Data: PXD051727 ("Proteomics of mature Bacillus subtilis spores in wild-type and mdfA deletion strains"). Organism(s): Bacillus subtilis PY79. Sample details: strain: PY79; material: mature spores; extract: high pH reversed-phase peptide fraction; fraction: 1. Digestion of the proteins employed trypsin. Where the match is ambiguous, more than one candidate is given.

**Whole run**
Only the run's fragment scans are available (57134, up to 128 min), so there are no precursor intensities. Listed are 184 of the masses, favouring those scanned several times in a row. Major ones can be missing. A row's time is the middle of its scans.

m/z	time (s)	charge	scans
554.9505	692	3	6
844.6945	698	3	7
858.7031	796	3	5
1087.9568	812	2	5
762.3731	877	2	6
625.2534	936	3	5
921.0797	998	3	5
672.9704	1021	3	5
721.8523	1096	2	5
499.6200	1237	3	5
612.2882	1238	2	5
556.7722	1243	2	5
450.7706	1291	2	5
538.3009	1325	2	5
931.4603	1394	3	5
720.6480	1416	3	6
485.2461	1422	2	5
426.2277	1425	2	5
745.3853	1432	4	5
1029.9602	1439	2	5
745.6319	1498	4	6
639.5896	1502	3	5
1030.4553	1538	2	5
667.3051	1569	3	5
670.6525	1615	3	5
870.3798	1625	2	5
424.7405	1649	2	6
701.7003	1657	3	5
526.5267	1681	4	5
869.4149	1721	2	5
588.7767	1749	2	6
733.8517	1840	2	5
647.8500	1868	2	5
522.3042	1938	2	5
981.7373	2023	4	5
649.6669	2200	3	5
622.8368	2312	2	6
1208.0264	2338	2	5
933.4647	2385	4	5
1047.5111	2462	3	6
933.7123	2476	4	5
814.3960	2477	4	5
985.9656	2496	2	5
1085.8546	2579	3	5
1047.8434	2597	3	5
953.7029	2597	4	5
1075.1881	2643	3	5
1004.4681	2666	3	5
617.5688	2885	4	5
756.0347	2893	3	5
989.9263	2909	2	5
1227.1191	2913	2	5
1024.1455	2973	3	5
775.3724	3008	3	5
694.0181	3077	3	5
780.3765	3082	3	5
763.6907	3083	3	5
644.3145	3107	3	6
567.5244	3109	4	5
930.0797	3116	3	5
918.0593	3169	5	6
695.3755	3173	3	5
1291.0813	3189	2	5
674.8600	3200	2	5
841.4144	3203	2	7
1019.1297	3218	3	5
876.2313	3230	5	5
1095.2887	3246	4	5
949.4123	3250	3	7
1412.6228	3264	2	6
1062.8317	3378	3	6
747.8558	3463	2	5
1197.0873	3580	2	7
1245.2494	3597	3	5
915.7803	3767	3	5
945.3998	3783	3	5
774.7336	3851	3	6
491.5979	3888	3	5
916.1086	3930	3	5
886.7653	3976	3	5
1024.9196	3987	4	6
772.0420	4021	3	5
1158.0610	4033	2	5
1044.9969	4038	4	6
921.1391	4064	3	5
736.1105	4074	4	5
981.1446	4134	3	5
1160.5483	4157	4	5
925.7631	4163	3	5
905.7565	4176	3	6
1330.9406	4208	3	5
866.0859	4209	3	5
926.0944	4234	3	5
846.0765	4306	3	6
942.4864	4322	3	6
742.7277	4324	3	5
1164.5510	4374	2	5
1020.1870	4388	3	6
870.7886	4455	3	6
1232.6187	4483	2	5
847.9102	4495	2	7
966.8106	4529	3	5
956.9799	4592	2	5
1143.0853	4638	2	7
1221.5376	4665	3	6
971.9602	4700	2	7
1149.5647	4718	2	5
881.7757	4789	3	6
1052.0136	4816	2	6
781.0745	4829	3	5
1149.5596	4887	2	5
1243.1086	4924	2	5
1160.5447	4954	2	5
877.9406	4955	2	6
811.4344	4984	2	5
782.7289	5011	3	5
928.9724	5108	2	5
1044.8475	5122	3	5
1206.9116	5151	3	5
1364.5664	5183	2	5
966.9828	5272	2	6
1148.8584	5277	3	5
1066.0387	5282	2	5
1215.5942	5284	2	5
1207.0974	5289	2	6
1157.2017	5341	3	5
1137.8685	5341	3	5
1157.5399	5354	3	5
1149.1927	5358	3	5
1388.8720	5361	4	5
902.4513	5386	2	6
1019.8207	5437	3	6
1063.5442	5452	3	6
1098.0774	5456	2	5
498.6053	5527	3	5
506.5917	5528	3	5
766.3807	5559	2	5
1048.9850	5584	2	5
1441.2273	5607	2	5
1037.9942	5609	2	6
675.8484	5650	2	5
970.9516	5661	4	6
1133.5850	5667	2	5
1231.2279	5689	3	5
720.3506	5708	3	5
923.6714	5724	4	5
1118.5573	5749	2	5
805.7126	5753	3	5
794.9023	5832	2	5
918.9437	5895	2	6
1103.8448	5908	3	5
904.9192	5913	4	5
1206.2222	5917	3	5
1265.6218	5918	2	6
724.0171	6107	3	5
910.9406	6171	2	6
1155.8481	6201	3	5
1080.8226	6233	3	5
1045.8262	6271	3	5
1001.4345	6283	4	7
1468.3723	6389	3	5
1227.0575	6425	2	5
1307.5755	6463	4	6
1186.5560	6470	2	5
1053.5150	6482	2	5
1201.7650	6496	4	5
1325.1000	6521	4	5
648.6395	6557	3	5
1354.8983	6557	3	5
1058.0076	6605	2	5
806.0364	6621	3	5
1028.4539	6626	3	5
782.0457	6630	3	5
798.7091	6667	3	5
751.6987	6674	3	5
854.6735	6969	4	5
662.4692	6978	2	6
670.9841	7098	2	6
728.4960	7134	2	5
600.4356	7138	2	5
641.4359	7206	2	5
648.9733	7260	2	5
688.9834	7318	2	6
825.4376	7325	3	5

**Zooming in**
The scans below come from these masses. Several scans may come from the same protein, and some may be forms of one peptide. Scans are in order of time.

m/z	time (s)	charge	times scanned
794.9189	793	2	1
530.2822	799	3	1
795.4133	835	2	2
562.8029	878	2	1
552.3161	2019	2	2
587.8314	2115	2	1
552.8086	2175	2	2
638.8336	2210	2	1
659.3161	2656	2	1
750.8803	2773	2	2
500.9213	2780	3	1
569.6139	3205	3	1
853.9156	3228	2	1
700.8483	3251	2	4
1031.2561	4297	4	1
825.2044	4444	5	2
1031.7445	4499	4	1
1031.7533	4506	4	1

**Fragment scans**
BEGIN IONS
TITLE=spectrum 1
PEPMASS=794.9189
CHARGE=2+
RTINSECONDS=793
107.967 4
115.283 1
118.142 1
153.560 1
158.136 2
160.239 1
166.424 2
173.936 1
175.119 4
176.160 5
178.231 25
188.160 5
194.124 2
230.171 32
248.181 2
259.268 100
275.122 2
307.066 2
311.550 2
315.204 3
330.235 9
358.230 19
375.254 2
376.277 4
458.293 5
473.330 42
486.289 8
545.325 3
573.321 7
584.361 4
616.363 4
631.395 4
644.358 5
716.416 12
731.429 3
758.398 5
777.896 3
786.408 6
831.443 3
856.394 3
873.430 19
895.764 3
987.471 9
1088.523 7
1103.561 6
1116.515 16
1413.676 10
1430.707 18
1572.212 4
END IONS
Fragment matches: y2+ (473.330), whole tag (230.171), b6+ (873.430), b1+ (358.230), b8+ (1116.515), y4+ (716.416), b7+ (987.471), a1+ (330.235), b2+ (486.289), b3+ (573.321), a8+ (1088.523), precursor-NH3++ (786.408), y8+ (1103.561), b4+ (644.358), a2+ (458.293), b5+ (758.398), y3-H2O+ (584.361), a4+ (616.363), y1+ (376.277), y5+ (831.443), a3+ (545.325)
Candidate: (+229.16)-QQSANDNEPK(+229.16), 99%

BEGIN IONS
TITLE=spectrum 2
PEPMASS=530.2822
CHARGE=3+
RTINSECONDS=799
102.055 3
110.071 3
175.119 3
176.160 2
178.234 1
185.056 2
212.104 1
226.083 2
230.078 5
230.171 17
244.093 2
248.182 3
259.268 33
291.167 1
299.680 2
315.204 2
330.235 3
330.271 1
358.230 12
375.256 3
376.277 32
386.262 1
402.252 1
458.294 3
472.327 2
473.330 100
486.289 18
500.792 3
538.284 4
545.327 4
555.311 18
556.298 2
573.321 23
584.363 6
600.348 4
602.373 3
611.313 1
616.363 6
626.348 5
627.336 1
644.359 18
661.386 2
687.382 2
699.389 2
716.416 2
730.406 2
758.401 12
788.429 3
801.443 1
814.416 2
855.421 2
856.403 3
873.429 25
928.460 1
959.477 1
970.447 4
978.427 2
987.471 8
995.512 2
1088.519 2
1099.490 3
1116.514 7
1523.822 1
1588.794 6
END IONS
The same neutral mass as scan 1, in a different charge state and at about the same time. The peaks in common include scan 1's b4+, b5+, b6+, b7+, b8+, y1+, y2+ and y4+.
Fragment matches: y2+ (473.330), y1+ (376.277), b6+ (873.429), b3+ (573.321), b2+ (486.289), b4+ (644.359), b3-H2O+ (555.311), whole tag (230.171), b5+ (758.401), b1+ (358.230), b7+ (987.471), b8+ (1116.514), y3-H2O+ (584.363), a4+ (616.363), b4-H2O+ (626.348), internal-ND (230.078), a3+ (545.327), b7-NH3+ (970.447), a2+ (458.294), b8-NH3+ (1099.490), imm(E) (102.055), y3+ (602.373), b6-NH3+ (856.403), a1+ (330.235), y4+ (716.416), y4-NH3+ (699.389), internal-NE-H2O (226.083), b3-NH3+ (556.298), y5-NH3+ (814.416), a5+ (730.406), internal-NE (244.093), b6-H2O+ (855.421), a8+ (1088.519), a7+ (959.477), y6-NH3+ (928.460), b4-NH3+ (627.336)
Candidate: (+229.16)-QQSANDNEPK(+229.16), 99%

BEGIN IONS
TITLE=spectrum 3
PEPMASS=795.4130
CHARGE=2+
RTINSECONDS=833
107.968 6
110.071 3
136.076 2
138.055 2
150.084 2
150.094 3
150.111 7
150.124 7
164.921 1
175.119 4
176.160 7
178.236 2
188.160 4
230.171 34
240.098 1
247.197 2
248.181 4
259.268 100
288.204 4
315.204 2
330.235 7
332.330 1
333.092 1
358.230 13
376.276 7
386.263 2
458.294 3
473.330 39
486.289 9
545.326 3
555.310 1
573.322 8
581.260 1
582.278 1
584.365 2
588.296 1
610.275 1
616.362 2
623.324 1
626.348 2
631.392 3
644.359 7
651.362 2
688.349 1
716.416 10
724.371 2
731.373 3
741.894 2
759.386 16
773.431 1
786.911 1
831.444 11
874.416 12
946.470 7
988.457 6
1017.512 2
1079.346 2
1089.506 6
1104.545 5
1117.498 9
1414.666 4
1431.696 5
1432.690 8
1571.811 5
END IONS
Compared with scan 2, the neutral mass is about 0.99 Da heavier. The peaks in common include that scan's b1+, b2+, b3+, b4+, y1+, y2+ and y4+. Shifted by that mass: that scan's b5+ to 759.386, b6+ to 874.416, b7+ to 988.457, b8+ to 1117.498.
Fragment matches: y2+ (473.330), whole tag (230.171), b5+ (759.386), b1+ (358.230), b6+ (874.416), y5+ (831.444), y4+ (716.416), b2+ (486.289), b8+ (1117.498), b3+ (573.322), y6+ (946.470), a1+ (330.235), y1+ (376.276), b4+ (644.359), b7+ (988.457), a8+ (1089.506), y8+ (1104.545), a2+ (458.294), a3+ (545.326), y7+ (1017.512), y3-H2O+ (584.365), a4+ (616.362), b4-H2O+ (626.348), b3-H2O+ (555.310)
Candidate: (+229.16)-QQSAN(+0.98)DNEPK(+229.16), 99%

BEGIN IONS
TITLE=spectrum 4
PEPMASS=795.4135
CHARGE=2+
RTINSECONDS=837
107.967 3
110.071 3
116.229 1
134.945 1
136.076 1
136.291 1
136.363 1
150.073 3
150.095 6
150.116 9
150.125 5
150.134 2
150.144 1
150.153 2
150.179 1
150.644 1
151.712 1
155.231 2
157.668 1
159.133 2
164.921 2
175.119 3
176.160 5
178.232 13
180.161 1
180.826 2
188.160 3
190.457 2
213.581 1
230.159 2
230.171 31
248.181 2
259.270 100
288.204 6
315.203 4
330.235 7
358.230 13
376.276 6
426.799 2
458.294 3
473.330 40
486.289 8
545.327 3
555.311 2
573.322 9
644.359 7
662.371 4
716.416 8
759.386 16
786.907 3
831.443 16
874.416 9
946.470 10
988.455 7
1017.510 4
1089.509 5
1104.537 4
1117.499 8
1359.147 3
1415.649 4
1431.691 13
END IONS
Same precursor as scan 3 and at about the same time. Recurring here: that scan's b8+, y1+, y2+, y4+, y5+, y6+, y7+ and y8+.
Fragment matches: y2+ (473.330), whole tag (230.171), y5+ (831.443), b5+ (759.386), b1+ (358.230), y6+ (946.470), b6+ (874.416), b3+ (573.322), y4+ (716.416), b2+ (486.289), b8+ (1117.499), a1+ (330.235), b7+ (988.455), b4+ (644.359), y1+ (376.276), a8+ (1089.509), y8+ (1104.537), y7+ (1017.510), a3+ (545.327), a2+ (458.294), precursor-NH3++ (786.907), b3-H2O+ (555.311)
Candidate: (+229.16)-QQSAN(+0.98)DNEPK(+229.16), 99%

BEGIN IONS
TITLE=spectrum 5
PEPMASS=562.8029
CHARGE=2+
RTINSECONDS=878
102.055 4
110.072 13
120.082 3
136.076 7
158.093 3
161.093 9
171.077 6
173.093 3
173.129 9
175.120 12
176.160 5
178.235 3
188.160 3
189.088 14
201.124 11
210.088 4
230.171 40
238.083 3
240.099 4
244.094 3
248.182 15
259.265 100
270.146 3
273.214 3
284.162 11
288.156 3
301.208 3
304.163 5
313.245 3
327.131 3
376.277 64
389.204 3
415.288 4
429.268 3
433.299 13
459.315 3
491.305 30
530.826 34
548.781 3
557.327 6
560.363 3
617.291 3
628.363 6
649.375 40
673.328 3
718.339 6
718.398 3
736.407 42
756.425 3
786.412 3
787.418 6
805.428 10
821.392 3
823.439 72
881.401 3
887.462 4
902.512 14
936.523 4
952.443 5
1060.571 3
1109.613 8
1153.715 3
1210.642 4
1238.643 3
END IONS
Fragment matches: y6+ (823.439), y1+ (376.277), y5+ (736.407), y4+ (649.375), whole tag (230.171), y2+ (491.305), b2+ (189.088), b3-H2O+ (284.162), internal-SI (201.124), y6-H2O+ (805.428), a2+ (161.093), internal-SI-CO (173.129), b2-H2O+ (171.077), y7+ (936.523), internal-SIS-H2O (270.146), b4+ (389.204), internal-SIS (288.156), y5-H2O+ (718.398)
Candidate: TSISSSADK(+229.16), 99%

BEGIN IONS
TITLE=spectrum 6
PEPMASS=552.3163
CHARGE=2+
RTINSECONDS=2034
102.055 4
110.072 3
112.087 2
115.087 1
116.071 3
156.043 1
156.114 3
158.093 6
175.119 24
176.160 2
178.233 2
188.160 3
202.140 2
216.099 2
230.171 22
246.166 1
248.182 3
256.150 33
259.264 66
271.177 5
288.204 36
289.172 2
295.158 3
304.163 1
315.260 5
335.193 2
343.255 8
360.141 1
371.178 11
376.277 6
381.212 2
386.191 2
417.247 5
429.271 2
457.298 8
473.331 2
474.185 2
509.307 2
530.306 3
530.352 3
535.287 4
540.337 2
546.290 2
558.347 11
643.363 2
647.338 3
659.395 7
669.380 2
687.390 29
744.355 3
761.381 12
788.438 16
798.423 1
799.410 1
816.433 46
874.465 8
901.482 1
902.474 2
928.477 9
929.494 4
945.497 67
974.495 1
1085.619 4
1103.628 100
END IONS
Fragment matches: precursor+ (1103.628), b5+ (816.433), y2+ (288.204), b4+ (687.390), y1+ (175.119), whole tag (230.171), a5+ (788.438), y6+ (761.381), b3+ (558.347), b2+ (457.298), b1+ (343.255), a4+ (659.395), y1-NH3+ (158.093), y2-NH3+ (271.177), y3+ (417.247), a1+ (315.260), imm(E) (102.055), y6-NH3+ (744.355), y5+ (647.338), a3+ (530.352), b3-H2O+ (540.337), y4+ (546.290), b4-H2O+ (669.380), imm(R-NH3) (112.087), internal-NTEE (474.185), internal-TEE (360.141), b5-H2O+ (798.423), b5-NH3+ (799.410)
Candidate: (+229.16)-LNTEEIR, 99%

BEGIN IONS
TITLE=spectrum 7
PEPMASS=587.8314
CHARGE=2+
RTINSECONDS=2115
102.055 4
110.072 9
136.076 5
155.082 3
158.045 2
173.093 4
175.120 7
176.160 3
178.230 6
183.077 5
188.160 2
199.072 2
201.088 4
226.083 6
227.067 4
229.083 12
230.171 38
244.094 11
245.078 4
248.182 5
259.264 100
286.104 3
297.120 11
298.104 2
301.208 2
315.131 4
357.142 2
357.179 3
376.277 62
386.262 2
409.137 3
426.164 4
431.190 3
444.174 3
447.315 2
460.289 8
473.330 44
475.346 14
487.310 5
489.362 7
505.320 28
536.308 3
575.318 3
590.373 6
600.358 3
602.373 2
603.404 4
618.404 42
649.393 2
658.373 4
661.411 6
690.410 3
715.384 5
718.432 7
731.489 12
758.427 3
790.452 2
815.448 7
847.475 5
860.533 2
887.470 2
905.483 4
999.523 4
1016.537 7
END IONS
Fragment matches: whole tag (230.171), y4+ (460.289), y1+ (175.120), b5+ (715.384), y5+ (575.318), b4+ (600.358), b1+ (301.208), b7+ (887.470)
Candidate: (+229.16)-ALADN(+0.98)TALR, 35%

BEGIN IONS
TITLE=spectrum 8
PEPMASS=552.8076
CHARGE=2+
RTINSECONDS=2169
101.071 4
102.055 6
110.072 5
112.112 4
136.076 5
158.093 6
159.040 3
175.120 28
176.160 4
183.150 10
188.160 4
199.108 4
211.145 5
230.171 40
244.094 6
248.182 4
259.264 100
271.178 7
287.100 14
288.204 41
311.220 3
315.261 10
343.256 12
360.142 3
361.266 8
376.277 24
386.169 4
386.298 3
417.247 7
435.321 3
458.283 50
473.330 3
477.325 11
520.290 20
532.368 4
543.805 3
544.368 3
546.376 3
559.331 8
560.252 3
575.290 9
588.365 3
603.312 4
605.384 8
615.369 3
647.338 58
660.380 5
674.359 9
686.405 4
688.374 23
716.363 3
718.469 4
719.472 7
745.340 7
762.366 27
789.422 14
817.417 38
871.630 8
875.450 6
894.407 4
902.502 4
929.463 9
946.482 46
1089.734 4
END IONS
Relative to scan 6, this peptide measures about 0.98 Da heavier. The peaks in common include scan 6's b1+, y1+, y2+, y3+ and y5+. Shifted by that mass: that scan's b2+ to 458.283, b3+ to 559.331, b4+ to 688.374, b5+ to 817.417, y6+ to 762.366.
Fragment matches: y5+ (647.338), b2+ (458.283), y2+ (288.204), whole tag (230.171), b5+ (817.417), y1+ (175.120), y6+ (762.366), b4+ (688.374), a5+ (789.422), b1+ (343.256), a1+ (315.261), b3+ (559.331), y6-NH3+ (745.340), y3+ (417.247), y2-NH3+ (271.178), y1-NH3+ (158.093), imm(E) (102.055), a4+ (660.380), internal-TEE (360.142), precursor-H2O++ (543.805)
Candidate: (+229.16)-LN(+0.98)TEEIR, 99%

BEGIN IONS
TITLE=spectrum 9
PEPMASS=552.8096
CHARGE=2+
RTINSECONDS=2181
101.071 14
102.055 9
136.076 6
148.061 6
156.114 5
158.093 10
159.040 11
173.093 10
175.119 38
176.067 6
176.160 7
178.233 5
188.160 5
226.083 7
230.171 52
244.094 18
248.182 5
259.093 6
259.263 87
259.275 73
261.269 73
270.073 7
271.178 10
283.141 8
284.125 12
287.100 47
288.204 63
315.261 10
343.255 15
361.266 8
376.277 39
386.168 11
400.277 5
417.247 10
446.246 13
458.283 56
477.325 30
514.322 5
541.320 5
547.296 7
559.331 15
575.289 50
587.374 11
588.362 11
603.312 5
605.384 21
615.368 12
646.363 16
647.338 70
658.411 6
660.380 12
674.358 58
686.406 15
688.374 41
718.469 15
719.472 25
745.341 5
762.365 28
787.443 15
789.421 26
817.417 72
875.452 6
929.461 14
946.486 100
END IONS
Same precursor as scan 8 and at about the same time. The peaks in common include that scan's b3+, b4+, b5+, y1+, y2+, y3+, y5+ and y6+.
Fragment matches: b5+ (817.417), y5+ (647.338), y2+ (288.204), b2+ (458.283), whole tag (230.171), b4+ (688.374), y1+ (175.119), y6+ (762.365), a5+ (789.421), b3+ (559.331), b1+ (343.255), a4+ (660.380), a1+ (315.261), y1-NH3+ (158.093), y2-NH3+ (271.178), y3+ (417.247), imm(E) (102.055), y6-NH3+ (745.341), b3-H2O+ (541.320)
Candidate: (+229.16)-LN(+0.98)TEEIR, 99%

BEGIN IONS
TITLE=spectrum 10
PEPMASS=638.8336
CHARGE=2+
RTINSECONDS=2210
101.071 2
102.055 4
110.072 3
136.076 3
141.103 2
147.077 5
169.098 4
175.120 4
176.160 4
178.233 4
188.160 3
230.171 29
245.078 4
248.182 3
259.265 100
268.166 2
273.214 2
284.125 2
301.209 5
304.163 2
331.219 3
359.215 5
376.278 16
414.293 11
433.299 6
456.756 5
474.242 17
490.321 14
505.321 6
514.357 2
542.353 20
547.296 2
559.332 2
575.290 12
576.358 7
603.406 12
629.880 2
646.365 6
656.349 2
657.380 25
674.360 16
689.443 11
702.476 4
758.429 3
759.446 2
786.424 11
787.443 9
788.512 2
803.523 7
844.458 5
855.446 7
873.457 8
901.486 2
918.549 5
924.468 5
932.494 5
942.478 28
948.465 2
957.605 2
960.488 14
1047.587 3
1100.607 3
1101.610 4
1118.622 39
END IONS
Fragment matches: whole tag (230.171), b7-H2O+ (942.478), b4+ (657.380), b3+ (542.353), b7+ (960.488), b2+ (414.293), b5+ (786.424), b6+ (873.457), b6-H2O+ (855.446), a7+ (932.494), b1+ (301.209), y2+ (147.077), imm(E) (102.055), a5+ (758.429), imm(Q) (101.071), a3+ (514.357), a1+ (273.214)
Candidate: (+229.16)-ALQDESSVAGA, 99%
Further peaks fit a co-eluting peptide: (+229.16)-EDTVIGGK(+229.16) [z=2] - y1+ (376.278), y2+ (433.299), b2+ (474.242), y3+ (490.321), b3+ (575.290), y4+ (603.406), b4+ (674.360), y5+ (702.476), b5+ (787.443), y6+ (803.523), b7+ (901.486), y7+ (918.549)

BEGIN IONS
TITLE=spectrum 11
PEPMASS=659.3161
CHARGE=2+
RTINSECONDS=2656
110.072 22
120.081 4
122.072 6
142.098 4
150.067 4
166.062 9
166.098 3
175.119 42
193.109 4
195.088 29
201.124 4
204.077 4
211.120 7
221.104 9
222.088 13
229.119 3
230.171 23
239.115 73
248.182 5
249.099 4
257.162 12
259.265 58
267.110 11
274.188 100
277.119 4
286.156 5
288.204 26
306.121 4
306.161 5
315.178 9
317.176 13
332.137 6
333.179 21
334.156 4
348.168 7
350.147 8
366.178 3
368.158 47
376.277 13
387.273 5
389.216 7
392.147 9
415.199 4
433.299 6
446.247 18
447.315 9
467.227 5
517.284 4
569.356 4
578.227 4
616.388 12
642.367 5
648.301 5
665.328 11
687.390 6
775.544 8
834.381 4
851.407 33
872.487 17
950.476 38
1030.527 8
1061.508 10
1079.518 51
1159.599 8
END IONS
Fragment matches: y2+ (274.188), b2+ (239.115), y8+ (1079.518), b3+ (368.158), y1+ (175.119), y7+ (950.476), y6+ (851.407), imm(H) (110.072), y2-NH3+ (257.162), y5+ (665.328), internal-HE (267.110), y8-H2O+ (1061.508), internal-FED (392.147), b2-H2O+ (221.104), b3-H2O+ (350.147), a2+ (211.120), y3+ (389.216), internal-HEV-H2O (348.168), internal-WF-CO (306.161), internal-VW (286.156), y5-NH3+ (648.301), b4+ (467.227), imm(F) (120.081), internal-EVW (415.199), internal-WFED (578.227), internal-HE-H2O (249.099), internal-WF (334.156), internal-EV-CO (201.124), y6-NH3+ (834.381), internal-FE (277.119), internal-HEV (366.178), internal-EV (229.119)
Candidate: THEVWFEDVR, 99%

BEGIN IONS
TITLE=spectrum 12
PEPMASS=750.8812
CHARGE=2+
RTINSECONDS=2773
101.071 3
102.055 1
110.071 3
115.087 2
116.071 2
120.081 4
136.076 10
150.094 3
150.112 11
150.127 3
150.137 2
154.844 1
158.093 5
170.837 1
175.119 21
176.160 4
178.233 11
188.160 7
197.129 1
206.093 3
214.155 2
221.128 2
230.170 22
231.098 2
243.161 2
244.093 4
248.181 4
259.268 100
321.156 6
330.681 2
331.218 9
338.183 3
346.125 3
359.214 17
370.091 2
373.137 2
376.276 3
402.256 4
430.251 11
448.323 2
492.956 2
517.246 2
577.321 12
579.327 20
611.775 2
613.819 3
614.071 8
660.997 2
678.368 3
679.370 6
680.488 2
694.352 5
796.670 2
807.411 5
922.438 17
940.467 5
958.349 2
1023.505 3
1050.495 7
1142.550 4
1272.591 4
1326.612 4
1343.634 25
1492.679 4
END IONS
Fragment matches: whole tag (230.170), y1+ (175.119), y4+ (579.327), b1+ (359.214), b6+ (922.438), b3+ (577.321), b2+ (430.251), imm(Y) (136.076), a1+ (331.218), b7+ (1050.495), y2-NH3+ (321.156), y1-NH3+ (158.093), b5+ (807.411), y5+ (694.352), y9+ (1142.550), imm(F) (120.081), a2+ (402.256), b4+ (678.368), imm(Q) (101.071), internal-TED (346.125), y2+ (338.183), internal-EDQ (373.137), imm(E) (102.055)
Candidate: (+229.16)-EAFTEDQIYR, 99%

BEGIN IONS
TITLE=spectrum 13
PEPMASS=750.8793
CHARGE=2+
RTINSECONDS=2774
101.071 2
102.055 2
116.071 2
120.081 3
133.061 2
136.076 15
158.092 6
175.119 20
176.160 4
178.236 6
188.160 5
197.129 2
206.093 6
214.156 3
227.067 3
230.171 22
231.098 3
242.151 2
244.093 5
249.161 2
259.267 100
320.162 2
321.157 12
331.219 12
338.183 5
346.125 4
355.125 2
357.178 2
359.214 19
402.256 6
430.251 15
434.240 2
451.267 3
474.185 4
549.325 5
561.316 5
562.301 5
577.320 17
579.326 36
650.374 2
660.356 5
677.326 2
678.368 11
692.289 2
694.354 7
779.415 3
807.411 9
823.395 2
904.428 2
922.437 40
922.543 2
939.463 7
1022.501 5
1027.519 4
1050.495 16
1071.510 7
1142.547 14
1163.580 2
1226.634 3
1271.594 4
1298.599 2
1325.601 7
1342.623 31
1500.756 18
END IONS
The same precursor as scan 12 and at about the same time. Shared peaks include scan 12's b5+, b6+, b7+, y1+, y2+, y4+, y5+ and y9+.
Fragment matches: b6+ (922.437), y4+ (579.326), whole tag (230.171), y1+ (175.119), b1+ (359.214), precursor+ (1500.756), b3+ (577.320), b7+ (1050.495), imm(Y) (136.076), b2+ (430.251), y9+ (1142.547), y2-NH3+ (321.157), a1+ (331.219), b4+ (678.368), b5+ (807.411), y8+ (1071.510), y5+ (694.354), a2+ (402.256), y1-NH3+ (158.092), internal-DQ (244.093), a7+ (1022.501), y2+ (338.183), b4-H2O+ (660.356), a3+ (549.325), y4-NH3+ (562.301), y4-H2O+ (561.316), internal-TED (346.125), internal-TEDQ (474.185), internal-TE (231.098), imm(F) (120.081), y3+ (451.267), internal-QI-CO (214.156), a5+ (779.415), imm(Q) (101.071), y5-NH3+ (677.326), y6+ (823.395), a4+ (650.374), b6-H2O+ (904.428), internal-DQI (357.178), internal-QI (242.151), internal-AFT (320.162), imm(E) (102.055), y3-NH3+ (434.240), b8+ (1163.580)
Candidate: (+229.16)-EAFTEDQIYR, 99%

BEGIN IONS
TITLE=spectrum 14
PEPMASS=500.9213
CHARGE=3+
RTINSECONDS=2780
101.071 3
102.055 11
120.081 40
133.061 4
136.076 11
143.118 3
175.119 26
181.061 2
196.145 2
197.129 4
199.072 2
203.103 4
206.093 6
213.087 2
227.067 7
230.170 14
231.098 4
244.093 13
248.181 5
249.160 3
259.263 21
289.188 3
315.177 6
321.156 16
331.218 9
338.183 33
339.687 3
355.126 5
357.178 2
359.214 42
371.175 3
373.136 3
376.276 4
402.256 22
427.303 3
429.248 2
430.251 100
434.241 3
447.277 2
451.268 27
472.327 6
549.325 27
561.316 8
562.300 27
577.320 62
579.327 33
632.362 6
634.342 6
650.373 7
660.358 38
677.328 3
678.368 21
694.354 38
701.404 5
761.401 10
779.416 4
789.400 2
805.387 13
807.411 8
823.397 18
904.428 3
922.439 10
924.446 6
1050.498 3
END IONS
The same neutral mass as scan 13, at another charge and at about the same time. The peaks in common include that scan's b6+, b7+, y1+, y2+, y3+, y4+, y5+ and y6+.
Fragment matches: b2+ (430.251), b3+ (577.320), b1+ (359.214), imm(F) (120.081), b4-H2O+ (660.358), y5+ (694.354), y4+ (579.327), y2+ (338.183), y4-NH3+ (562.300), y3+ (451.268), a3+ (549.325), y1+ (175.119), a2+ (402.256), b4+ (678.368), y6+ (823.397), y2-NH3+ (321.156), whole tag (230.170), y6-H2O+ (805.387), internal-DQ (244.093), imm(Y) (136.076), imm(E) (102.055), b6+ (922.439), a1+ (331.218), y4-H2O+ (561.316), b5+ (807.411), a4+ (650.373), y7+ (924.446), internal-EDQ-H2O (355.126), a5+ (779.416), internal-TE (231.098), internal-TE-CO (203.103), y3-NH3+ (434.241), b7+ (1050.498), imm(Q) (101.071), y5-NH3+ (677.328), internal-EDQ (373.136), b6-H2O+ (904.428), internal-DQI (357.178), b5-H2O+ (789.400), internal-TE-H2O (213.087)
Candidate: (+229.16)-EAFTEDQIYR, 99%

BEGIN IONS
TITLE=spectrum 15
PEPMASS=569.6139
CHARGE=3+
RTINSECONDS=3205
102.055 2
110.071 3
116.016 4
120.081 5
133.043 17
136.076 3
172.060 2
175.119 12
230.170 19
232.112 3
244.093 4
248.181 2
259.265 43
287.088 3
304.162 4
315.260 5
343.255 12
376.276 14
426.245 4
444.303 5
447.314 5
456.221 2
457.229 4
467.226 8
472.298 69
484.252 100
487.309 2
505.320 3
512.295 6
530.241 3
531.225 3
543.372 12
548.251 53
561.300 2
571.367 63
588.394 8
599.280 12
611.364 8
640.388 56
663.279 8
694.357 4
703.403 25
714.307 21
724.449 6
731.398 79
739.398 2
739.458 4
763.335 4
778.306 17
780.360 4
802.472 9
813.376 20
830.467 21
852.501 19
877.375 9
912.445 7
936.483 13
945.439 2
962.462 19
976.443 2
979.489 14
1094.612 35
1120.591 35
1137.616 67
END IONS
Fragment matches: y4-CH4SO+ (484.252), b4+ (731.398), b2+ (472.298), b3+ (571.367), y4+ (548.251), a4+ (703.403), y6-CH4SO+ (714.307), b5+ (830.467), y7-CH4SO+ (813.376), whole tag (230.170), y6+ (778.306), imm(C(cam)) (133.043), b1+ (343.255), y5-CH4SO+ (599.280), a3+ (543.372), y1+ (175.119), a5+ (802.472), y7+ (877.375), y5+ (663.279), y8-CH4SO+ (912.445), a2+ (444.303), a1+ (315.260), y2+ (304.162), y4-NH3+ (531.225), y4-H2O+ (530.241), y8+ (976.443), imm(E) (102.055)
Candidate: (+229.16)-IEVC(+57.02)VVDDPM(+15.99)ER, 99%

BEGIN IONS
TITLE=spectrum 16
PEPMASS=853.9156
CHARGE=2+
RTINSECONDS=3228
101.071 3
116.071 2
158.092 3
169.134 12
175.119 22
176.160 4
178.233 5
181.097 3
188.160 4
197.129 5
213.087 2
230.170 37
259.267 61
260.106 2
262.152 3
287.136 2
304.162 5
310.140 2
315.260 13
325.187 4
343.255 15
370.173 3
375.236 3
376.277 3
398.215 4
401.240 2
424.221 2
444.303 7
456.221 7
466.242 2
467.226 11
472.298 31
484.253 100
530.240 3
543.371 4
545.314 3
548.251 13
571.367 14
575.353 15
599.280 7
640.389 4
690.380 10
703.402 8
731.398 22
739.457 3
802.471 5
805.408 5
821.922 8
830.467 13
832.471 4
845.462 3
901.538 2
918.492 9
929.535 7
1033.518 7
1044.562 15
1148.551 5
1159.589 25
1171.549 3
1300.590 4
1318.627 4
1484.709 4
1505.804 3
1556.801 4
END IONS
The same neutral mass as scan 15, at another charge and at about the same time. Recurring here: that scan's b1+, b2+, b3+, b4+, b5+, y1+, y2+ and y4+.
Fragment matches: y4-CH4SO+ (484.253), whole tag (230.170), b2+ (472.298), b8+ (1159.589), y1+ (175.119), b4+ (731.398), b1+ (343.255), b7+ (1044.562), b3+ (571.367), a1+ (315.260), b5+ (830.467), y4+ (548.251), precursor-CH4SO++ (821.922), a4+ (703.402), y5-CH4SO+ (599.280), b6+ (929.535), a2+ (444.303), y2+ (304.162), a5+ (802.471), y11-CH4SO+ (1300.590), a3+ (543.371), y1-NH3+ (158.092), y4-H2O+ (530.240), y10-CH4SO+ (1171.549), y2-NH3+ (287.136), a6+ (901.538)
Candidate: (+229.16)-IEVC(+57.02)VVDDPM(+15.99)ER, 99%

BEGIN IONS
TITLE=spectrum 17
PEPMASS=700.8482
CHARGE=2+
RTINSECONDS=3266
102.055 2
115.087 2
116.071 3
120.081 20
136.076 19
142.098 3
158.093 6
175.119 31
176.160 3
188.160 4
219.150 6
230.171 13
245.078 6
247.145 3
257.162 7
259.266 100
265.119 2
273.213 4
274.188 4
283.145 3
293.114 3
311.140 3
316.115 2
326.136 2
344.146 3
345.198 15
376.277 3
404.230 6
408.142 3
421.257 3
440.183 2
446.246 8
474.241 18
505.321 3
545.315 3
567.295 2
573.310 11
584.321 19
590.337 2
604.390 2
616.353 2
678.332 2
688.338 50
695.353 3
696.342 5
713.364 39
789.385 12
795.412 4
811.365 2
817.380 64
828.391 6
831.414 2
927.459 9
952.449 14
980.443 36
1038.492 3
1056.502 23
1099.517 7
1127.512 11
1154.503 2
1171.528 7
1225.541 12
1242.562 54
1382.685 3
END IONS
Fragment matches: b5+ (817.380), b4+ (688.338), y5+ (713.364), b6+ (980.443), y1+ (175.119), y8+ (1056.502), imm(F) (120.081), imm(Y) (136.076), y4+ (584.321), b2+ (474.241), b1+ (345.198), a6+ (952.449), whole tag (230.171), a5+ (789.385), b3+ (573.310), b7+ (1127.512), y7+ (927.459), a2+ (446.246), y2-NH3+ (257.162), a7+ (1099.517), y6+ (828.391), internal-FV-CO (219.150), y1-NH3+ (158.093), internal-DE (245.078), y3-NH3+ (404.230), y5-NH3+ (696.342), y2+ (274.188), y3+ (421.257), y8-H2O+ (1038.492), internal-EY (293.114), a3+ (545.315), internal-EVD (344.146), internal-YF (311.140), internal-DEY (408.142), y5-H2O+ (695.353), internal-YF-CO (283.145), internal-FV (247.145), y6-NH3+ (811.365), y4-NH3+ (567.295), internal-EYF (440.183), imm(E) (102.055), internal-EY-CO (265.119), internal-EVD-H2O (326.136)
Candidate: (+229.16)-DEVDEYFVR, 99%

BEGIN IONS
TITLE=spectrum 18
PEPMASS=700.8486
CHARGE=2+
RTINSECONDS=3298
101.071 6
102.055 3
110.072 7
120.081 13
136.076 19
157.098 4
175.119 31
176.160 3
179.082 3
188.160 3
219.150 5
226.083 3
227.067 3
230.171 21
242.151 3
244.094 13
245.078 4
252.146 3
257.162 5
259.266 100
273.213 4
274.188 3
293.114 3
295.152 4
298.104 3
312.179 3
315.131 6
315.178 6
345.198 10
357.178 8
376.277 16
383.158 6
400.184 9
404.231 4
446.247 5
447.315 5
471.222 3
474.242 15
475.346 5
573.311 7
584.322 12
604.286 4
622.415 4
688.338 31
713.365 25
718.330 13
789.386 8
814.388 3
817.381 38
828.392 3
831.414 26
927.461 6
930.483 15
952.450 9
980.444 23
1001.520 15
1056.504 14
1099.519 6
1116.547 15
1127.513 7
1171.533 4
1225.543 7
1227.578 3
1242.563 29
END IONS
The same precursor as scan 17. The peaks in common include that scan's b7+, y1+, y2+, y4+, y5+, y6+, y7+ and y8+.
Fragment matches: b5+ (817.381), y1+ (175.119), b4+ (688.338), y5+ (713.365), b6+ (980.444), whole tag (230.171), imm(Y) (136.076), b2+ (474.242), y8+ (1056.504), imm(F) (120.081), y4+ (584.322), b1+ (345.198), a6+ (952.450), a5+ (789.386), b3+ (573.311), b7+ (1127.513), a7+ (1099.519), y7+ (927.461), a2+ (446.247), y2-NH3+ (257.162), internal-DE (245.078), y3-NH3+ (404.231), y6+ (828.392), internal-EY (293.114), internal-DE-H2O (227.067), imm(E) (102.055), y2+ (274.188)
Candidate: (+229.16)-DEVDEYFVR, 99%

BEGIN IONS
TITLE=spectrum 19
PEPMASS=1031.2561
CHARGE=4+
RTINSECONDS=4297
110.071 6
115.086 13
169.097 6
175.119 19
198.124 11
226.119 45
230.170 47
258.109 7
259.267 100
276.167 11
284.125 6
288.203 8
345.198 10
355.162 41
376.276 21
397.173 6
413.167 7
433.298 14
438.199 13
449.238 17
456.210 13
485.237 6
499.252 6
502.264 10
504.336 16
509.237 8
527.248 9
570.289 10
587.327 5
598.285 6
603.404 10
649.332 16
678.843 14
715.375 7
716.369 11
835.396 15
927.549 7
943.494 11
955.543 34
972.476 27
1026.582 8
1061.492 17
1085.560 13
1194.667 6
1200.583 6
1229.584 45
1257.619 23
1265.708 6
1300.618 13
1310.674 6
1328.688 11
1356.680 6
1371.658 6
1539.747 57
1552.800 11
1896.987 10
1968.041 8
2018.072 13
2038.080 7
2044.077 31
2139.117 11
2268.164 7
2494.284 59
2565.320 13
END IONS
Fragment matches: whole tag (230.170), b21++ (1229.584), b7+ (972.476), b10+ (1257.619), y1+ (376.276), y3+ (504.336), b11++ (678.843), y2+ (433.298), b8+ (1085.560), a11+ (1328.688), b13+ (1552.800), y4+ (603.404), b4+ (715.375), internal-AGE (258.109), b9+ (1200.583), b11+ (1356.680), internal-APD (284.125), imm(H) (110.071)
Candidate: (+229.16)-GQYHAGEIDGVPVPAYTDEDNVAPDSNTETFVAGK(+229.16), 90%
Further peaks fit a co-eluting peptide: (+229.16)-DIEEVQVLEVIDHHR [z=2] - y1+ (175.119), y3+ (449.238), b3+ (587.327), b4+ (716.369), b6+ (943.494)

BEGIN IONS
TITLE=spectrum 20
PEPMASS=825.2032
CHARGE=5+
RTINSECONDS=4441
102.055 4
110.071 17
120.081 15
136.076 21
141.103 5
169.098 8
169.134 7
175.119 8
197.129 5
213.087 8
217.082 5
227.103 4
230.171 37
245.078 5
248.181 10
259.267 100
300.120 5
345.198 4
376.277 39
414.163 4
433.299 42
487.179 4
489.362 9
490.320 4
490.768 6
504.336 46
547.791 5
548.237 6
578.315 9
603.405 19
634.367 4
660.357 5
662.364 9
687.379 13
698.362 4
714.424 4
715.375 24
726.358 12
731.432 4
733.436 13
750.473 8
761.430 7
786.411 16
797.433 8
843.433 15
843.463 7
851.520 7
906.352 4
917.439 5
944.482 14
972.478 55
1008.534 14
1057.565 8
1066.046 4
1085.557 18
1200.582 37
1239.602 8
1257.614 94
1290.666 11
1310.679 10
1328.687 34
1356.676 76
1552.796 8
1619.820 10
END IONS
The same neutral mass as scan 19, at another charge, but 2 min later. Recurring here: that scan's b9+, b10+, b11+, b13+, y1+, y2+, y3+ and y4+.
Fragment matches: b10+ (1257.614), b11+ (1356.676), b7+ (972.478), y3+ (504.336), y2+ (433.299), y1+ (376.277), whole tag (230.171), b9+ (1200.582), a11+ (1328.687), b4+ (715.375), imm(Y) (136.076), y4+ (603.405), b8+ (1085.557), imm(H) (110.071), b5+ (786.411), imm(F) (120.081), b6+ (843.433), a7+ (944.482), a4+ (687.379), b3+ (578.315), internal-PD (213.087), b13+ (1552.796), y5+ (750.473), a8+ (1057.565), b10-H2O+ (1239.602), internal-PA (169.098), internal-VP-CO (169.134), y6+ (851.520), internal-PAYTD (548.237), internal-PDS (300.120), internal-DE (245.078), internal-VP (197.129), internal-PA-CO (141.103), internal-TD (217.082), imm(E) (102.055), internal-PDSN (414.163)
Candidate: (+229.16)-GQYHAGEIDGVPVPAYTDEDNVAPDSNTETFVAGK(+229.16), 90%

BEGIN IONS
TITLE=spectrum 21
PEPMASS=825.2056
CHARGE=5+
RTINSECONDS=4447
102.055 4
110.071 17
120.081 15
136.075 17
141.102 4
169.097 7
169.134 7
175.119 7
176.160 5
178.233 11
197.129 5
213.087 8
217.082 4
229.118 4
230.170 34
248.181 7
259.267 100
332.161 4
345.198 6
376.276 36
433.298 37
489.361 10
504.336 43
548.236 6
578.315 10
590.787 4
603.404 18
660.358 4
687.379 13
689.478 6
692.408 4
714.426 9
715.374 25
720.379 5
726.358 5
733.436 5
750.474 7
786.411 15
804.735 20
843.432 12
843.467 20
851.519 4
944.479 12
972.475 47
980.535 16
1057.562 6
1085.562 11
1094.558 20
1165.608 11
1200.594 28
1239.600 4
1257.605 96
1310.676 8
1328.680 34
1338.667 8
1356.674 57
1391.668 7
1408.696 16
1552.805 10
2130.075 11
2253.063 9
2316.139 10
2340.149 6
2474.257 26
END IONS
Same neutral mass as scan 19, at another charge, but 2 min later. Recurring here: scan 19's b9+, b10+, b11+, b13+, y1+, y2+, y3+ and y4+.
Fragment matches: b10+ (1257.605), b11+ (1356.674), b7+ (972.475), y3+ (504.336), y2+ (433.298), y1+ (376.276), a11+ (1328.680), whole tag (230.170), b9+ (1200.594), b4+ (715.374), y4+ (603.404), imm(H) (110.071), imm(Y) (136.075), imm(F) (120.081), b5+ (786.411), a4+ (687.379), a7+ (944.479), b6+ (843.432), b8+ (1085.562), b13+ (1552.805), b3+ (578.315), b11-H2O+ (1338.667), internal-PD (213.087), internal-PA (169.097), y5+ (750.474), internal-VP-CO (169.134), a8+ (1057.562), internal-PAYTD (548.236), internal-VP (197.129), b10-H2O+ (1239.600), internal-PAY (332.161), imm(E) (102.055), internal-TD (217.082), y6+ (851.519), internal-PA-CO (141.102), internal-ID (229.118)
Candidate: (+229.16)-GQYHAGEIDGVPVPAYTDEDNVAPDSNTETFVAGK(+229.16), 90%

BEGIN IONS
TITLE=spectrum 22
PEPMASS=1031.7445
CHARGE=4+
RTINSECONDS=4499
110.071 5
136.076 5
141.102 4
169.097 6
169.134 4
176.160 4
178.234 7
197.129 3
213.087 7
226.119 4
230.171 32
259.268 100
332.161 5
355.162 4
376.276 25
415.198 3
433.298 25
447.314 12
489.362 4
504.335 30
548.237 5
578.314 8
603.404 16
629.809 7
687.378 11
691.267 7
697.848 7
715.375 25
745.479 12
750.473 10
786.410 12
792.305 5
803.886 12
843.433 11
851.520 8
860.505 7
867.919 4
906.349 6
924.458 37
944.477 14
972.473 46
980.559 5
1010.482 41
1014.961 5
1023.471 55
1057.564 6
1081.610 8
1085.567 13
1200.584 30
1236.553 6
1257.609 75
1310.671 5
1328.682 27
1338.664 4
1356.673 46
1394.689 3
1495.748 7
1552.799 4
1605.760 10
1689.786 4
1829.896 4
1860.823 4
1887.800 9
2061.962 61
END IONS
Compared with scan 19, this peptide measures about 1.95 Da heavier. Shared peaks include scan 19's b9+, b10+, b11+, b13+, y1+, y2+, y3+ and y4+.
Fragment matches: b10+ (1257.609), b11+ (1356.673), b7+ (972.473), whole tag (230.171), b9+ (1200.584), y3+ (504.335), a11+ (1328.682), y2+ (433.298), y1+ (376.276), b4+ (715.375), y4+ (603.404), a7+ (944.477), b8+ (1085.567), b5+ (786.410), b6+ (843.433), a4+ (687.378), y5+ (750.473), b3+ (578.314), y6+ (851.520), y8+ (1081.610), y12+ (1495.748), internal-PD (213.087), internal-PA (169.097), a8+ (1057.564), imm(Y) (136.076), internal-PAY (332.161), internal-PAYTD (548.237), imm(H) (110.071), y7+ (980.559), internal-VP-CO (169.134), internal-PA-CO (141.102), b13+ (1552.799), b11-H2O+ (1338.664), internal-VP (197.129)
Candidate: (+229.16)-GQYHAGEIDGVPVPAYTDEDN(+0.98)VAPDSN(+0.98)TETFVAGK(+229.16), 70%; or (+229.16)-GQYHAGEIDGVPVPAYTDEDNVAPDSN(+0.98)TETFVAGK(+229.16) isolated at M+1, 15%

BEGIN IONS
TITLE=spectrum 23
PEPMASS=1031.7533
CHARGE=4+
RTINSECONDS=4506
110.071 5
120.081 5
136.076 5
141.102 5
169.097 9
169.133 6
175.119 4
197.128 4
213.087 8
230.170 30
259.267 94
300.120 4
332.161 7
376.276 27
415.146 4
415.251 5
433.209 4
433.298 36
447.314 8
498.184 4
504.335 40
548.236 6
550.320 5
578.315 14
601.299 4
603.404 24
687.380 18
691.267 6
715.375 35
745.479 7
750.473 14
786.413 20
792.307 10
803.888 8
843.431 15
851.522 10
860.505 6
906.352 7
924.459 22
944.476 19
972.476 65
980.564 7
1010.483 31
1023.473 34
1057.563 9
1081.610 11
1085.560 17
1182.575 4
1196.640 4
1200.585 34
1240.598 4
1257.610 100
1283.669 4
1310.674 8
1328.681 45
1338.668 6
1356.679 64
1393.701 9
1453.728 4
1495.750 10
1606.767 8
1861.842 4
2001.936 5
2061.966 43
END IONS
Fragment matches: b10+ (1257.610), b7+ (972.476), b11+ (1356.679), a11+ (1328.681), y3+ (504.335), y2+ (433.298), b4+ (715.375), b9+ (1200.585), whole tag (230.170), y1+ (376.276), y4+ (603.404), b5+ (786.413), a7+ (944.476), a4+ (687.380), b8+ (1085.560), b6+ (843.431), b3+ (578.315), y5+ (750.473), y8+ (1081.610), y12+ (1495.750), y6+ (851.522), internal-PA (169.097), a8+ (1057.563), internal-PD (213.087), y7+ (980.564), internal-PAY (332.161), internal-PAYTD (548.236), b11-H2O+ (1338.668), internal-VP-CO (169.133), imm(H) (110.071), b2+ (415.251), imm(Y) (136.076), internal-PA-CO (141.102), imm(F) (120.081), a3+ (550.320), y10+ (1283.669), b12+ (1453.728), y9+ (1196.640), internal-PAYT (433.209), internal-VP (197.128), internal-PDS (300.120), y32+++ (1182.575), internal-PDSN(+0.98) (415.146)
Candidate: (+229.16)-GQYHAGEIDGVPVPAYTDEDNVAPDSN(+0.98)TETFVAGK(+229.16) isolated at M+1, 85%

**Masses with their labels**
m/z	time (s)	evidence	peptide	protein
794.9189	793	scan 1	(+229.16)-QQSANDNEPK(+229.16)	yurQ
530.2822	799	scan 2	(+229.16)-QQSANDNEPK(+229.16)	yurQ
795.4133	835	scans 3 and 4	(+229.16)-QQSAN(+0.98)DNEPK(+229.16)	yurQ
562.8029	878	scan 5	TSISSSADK(+229.16)	zwf
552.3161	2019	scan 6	(+229.16)-LNTEEIR	zwf
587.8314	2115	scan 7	(+229.16)-ALADN(+0.98)TALR (only a guess)	ald, if the peptide is right
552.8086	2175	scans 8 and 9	(+229.16)-LN(+0.98)TEEIR	zwf
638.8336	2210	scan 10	(+229.16)-ALQDESSVAGA	ald
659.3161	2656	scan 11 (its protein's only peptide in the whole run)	THEVWFEDVR	ydhD (rests on one peptide)
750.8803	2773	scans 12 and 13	(+229.16)-EAFTEDQIYR	zwf
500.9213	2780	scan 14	(+229.16)-EAFTEDQIYR	zwf
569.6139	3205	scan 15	(+229.16)-IEVC(+57.02)VVDDPM(+15.99)ER	yurQ
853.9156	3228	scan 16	(+229.16)-IEVC(+57.02)VVDDPM(+15.99)ER	yurQ
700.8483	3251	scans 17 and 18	(+229.16)-DEVDEYFVR	zwf
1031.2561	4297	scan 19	(+229.16)-GQYHAGEIDGVPVPAYTDEDNVAPDSNTETFVAGK(+229.16)	zwf
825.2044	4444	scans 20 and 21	(+229.16)-GQYHAGEIDGVPVPAYTDEDNVAPDSNTETFVAGK(+229.16)	zwf
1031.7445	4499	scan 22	(+229.16)-GQYHAGEIDGVPVPAYTDEDN(+0.98)VAPDSN(+0.98)TETFVAGK(+229.16) (uncertain)	zwf
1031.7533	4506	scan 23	(+229.16)-GQYHAGEIDGVPVPAYTDEDNVAPDSN(+0.98)TETFVAGK(+229.16) isolated at M+1	zwf

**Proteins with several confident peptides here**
- Scans 1, 2, 3, 4, 15 and 16: 2 peptides of Uncharacterized protein YurQ (yurQ, O32158). These scans cover residues 17-26 and 90-101 of its 124 residues.
- Scans 5, 6, 8, 9, 12, 13, 14, 17, 18, 19, 20, 21, 22 and 23: 5 peptides of Glucose-6-phosphate 1-dehydrogenase (zwf, P54547). These scans cover residues 63-71, 167-176, 257-263 and 279-322 of its 489 residues.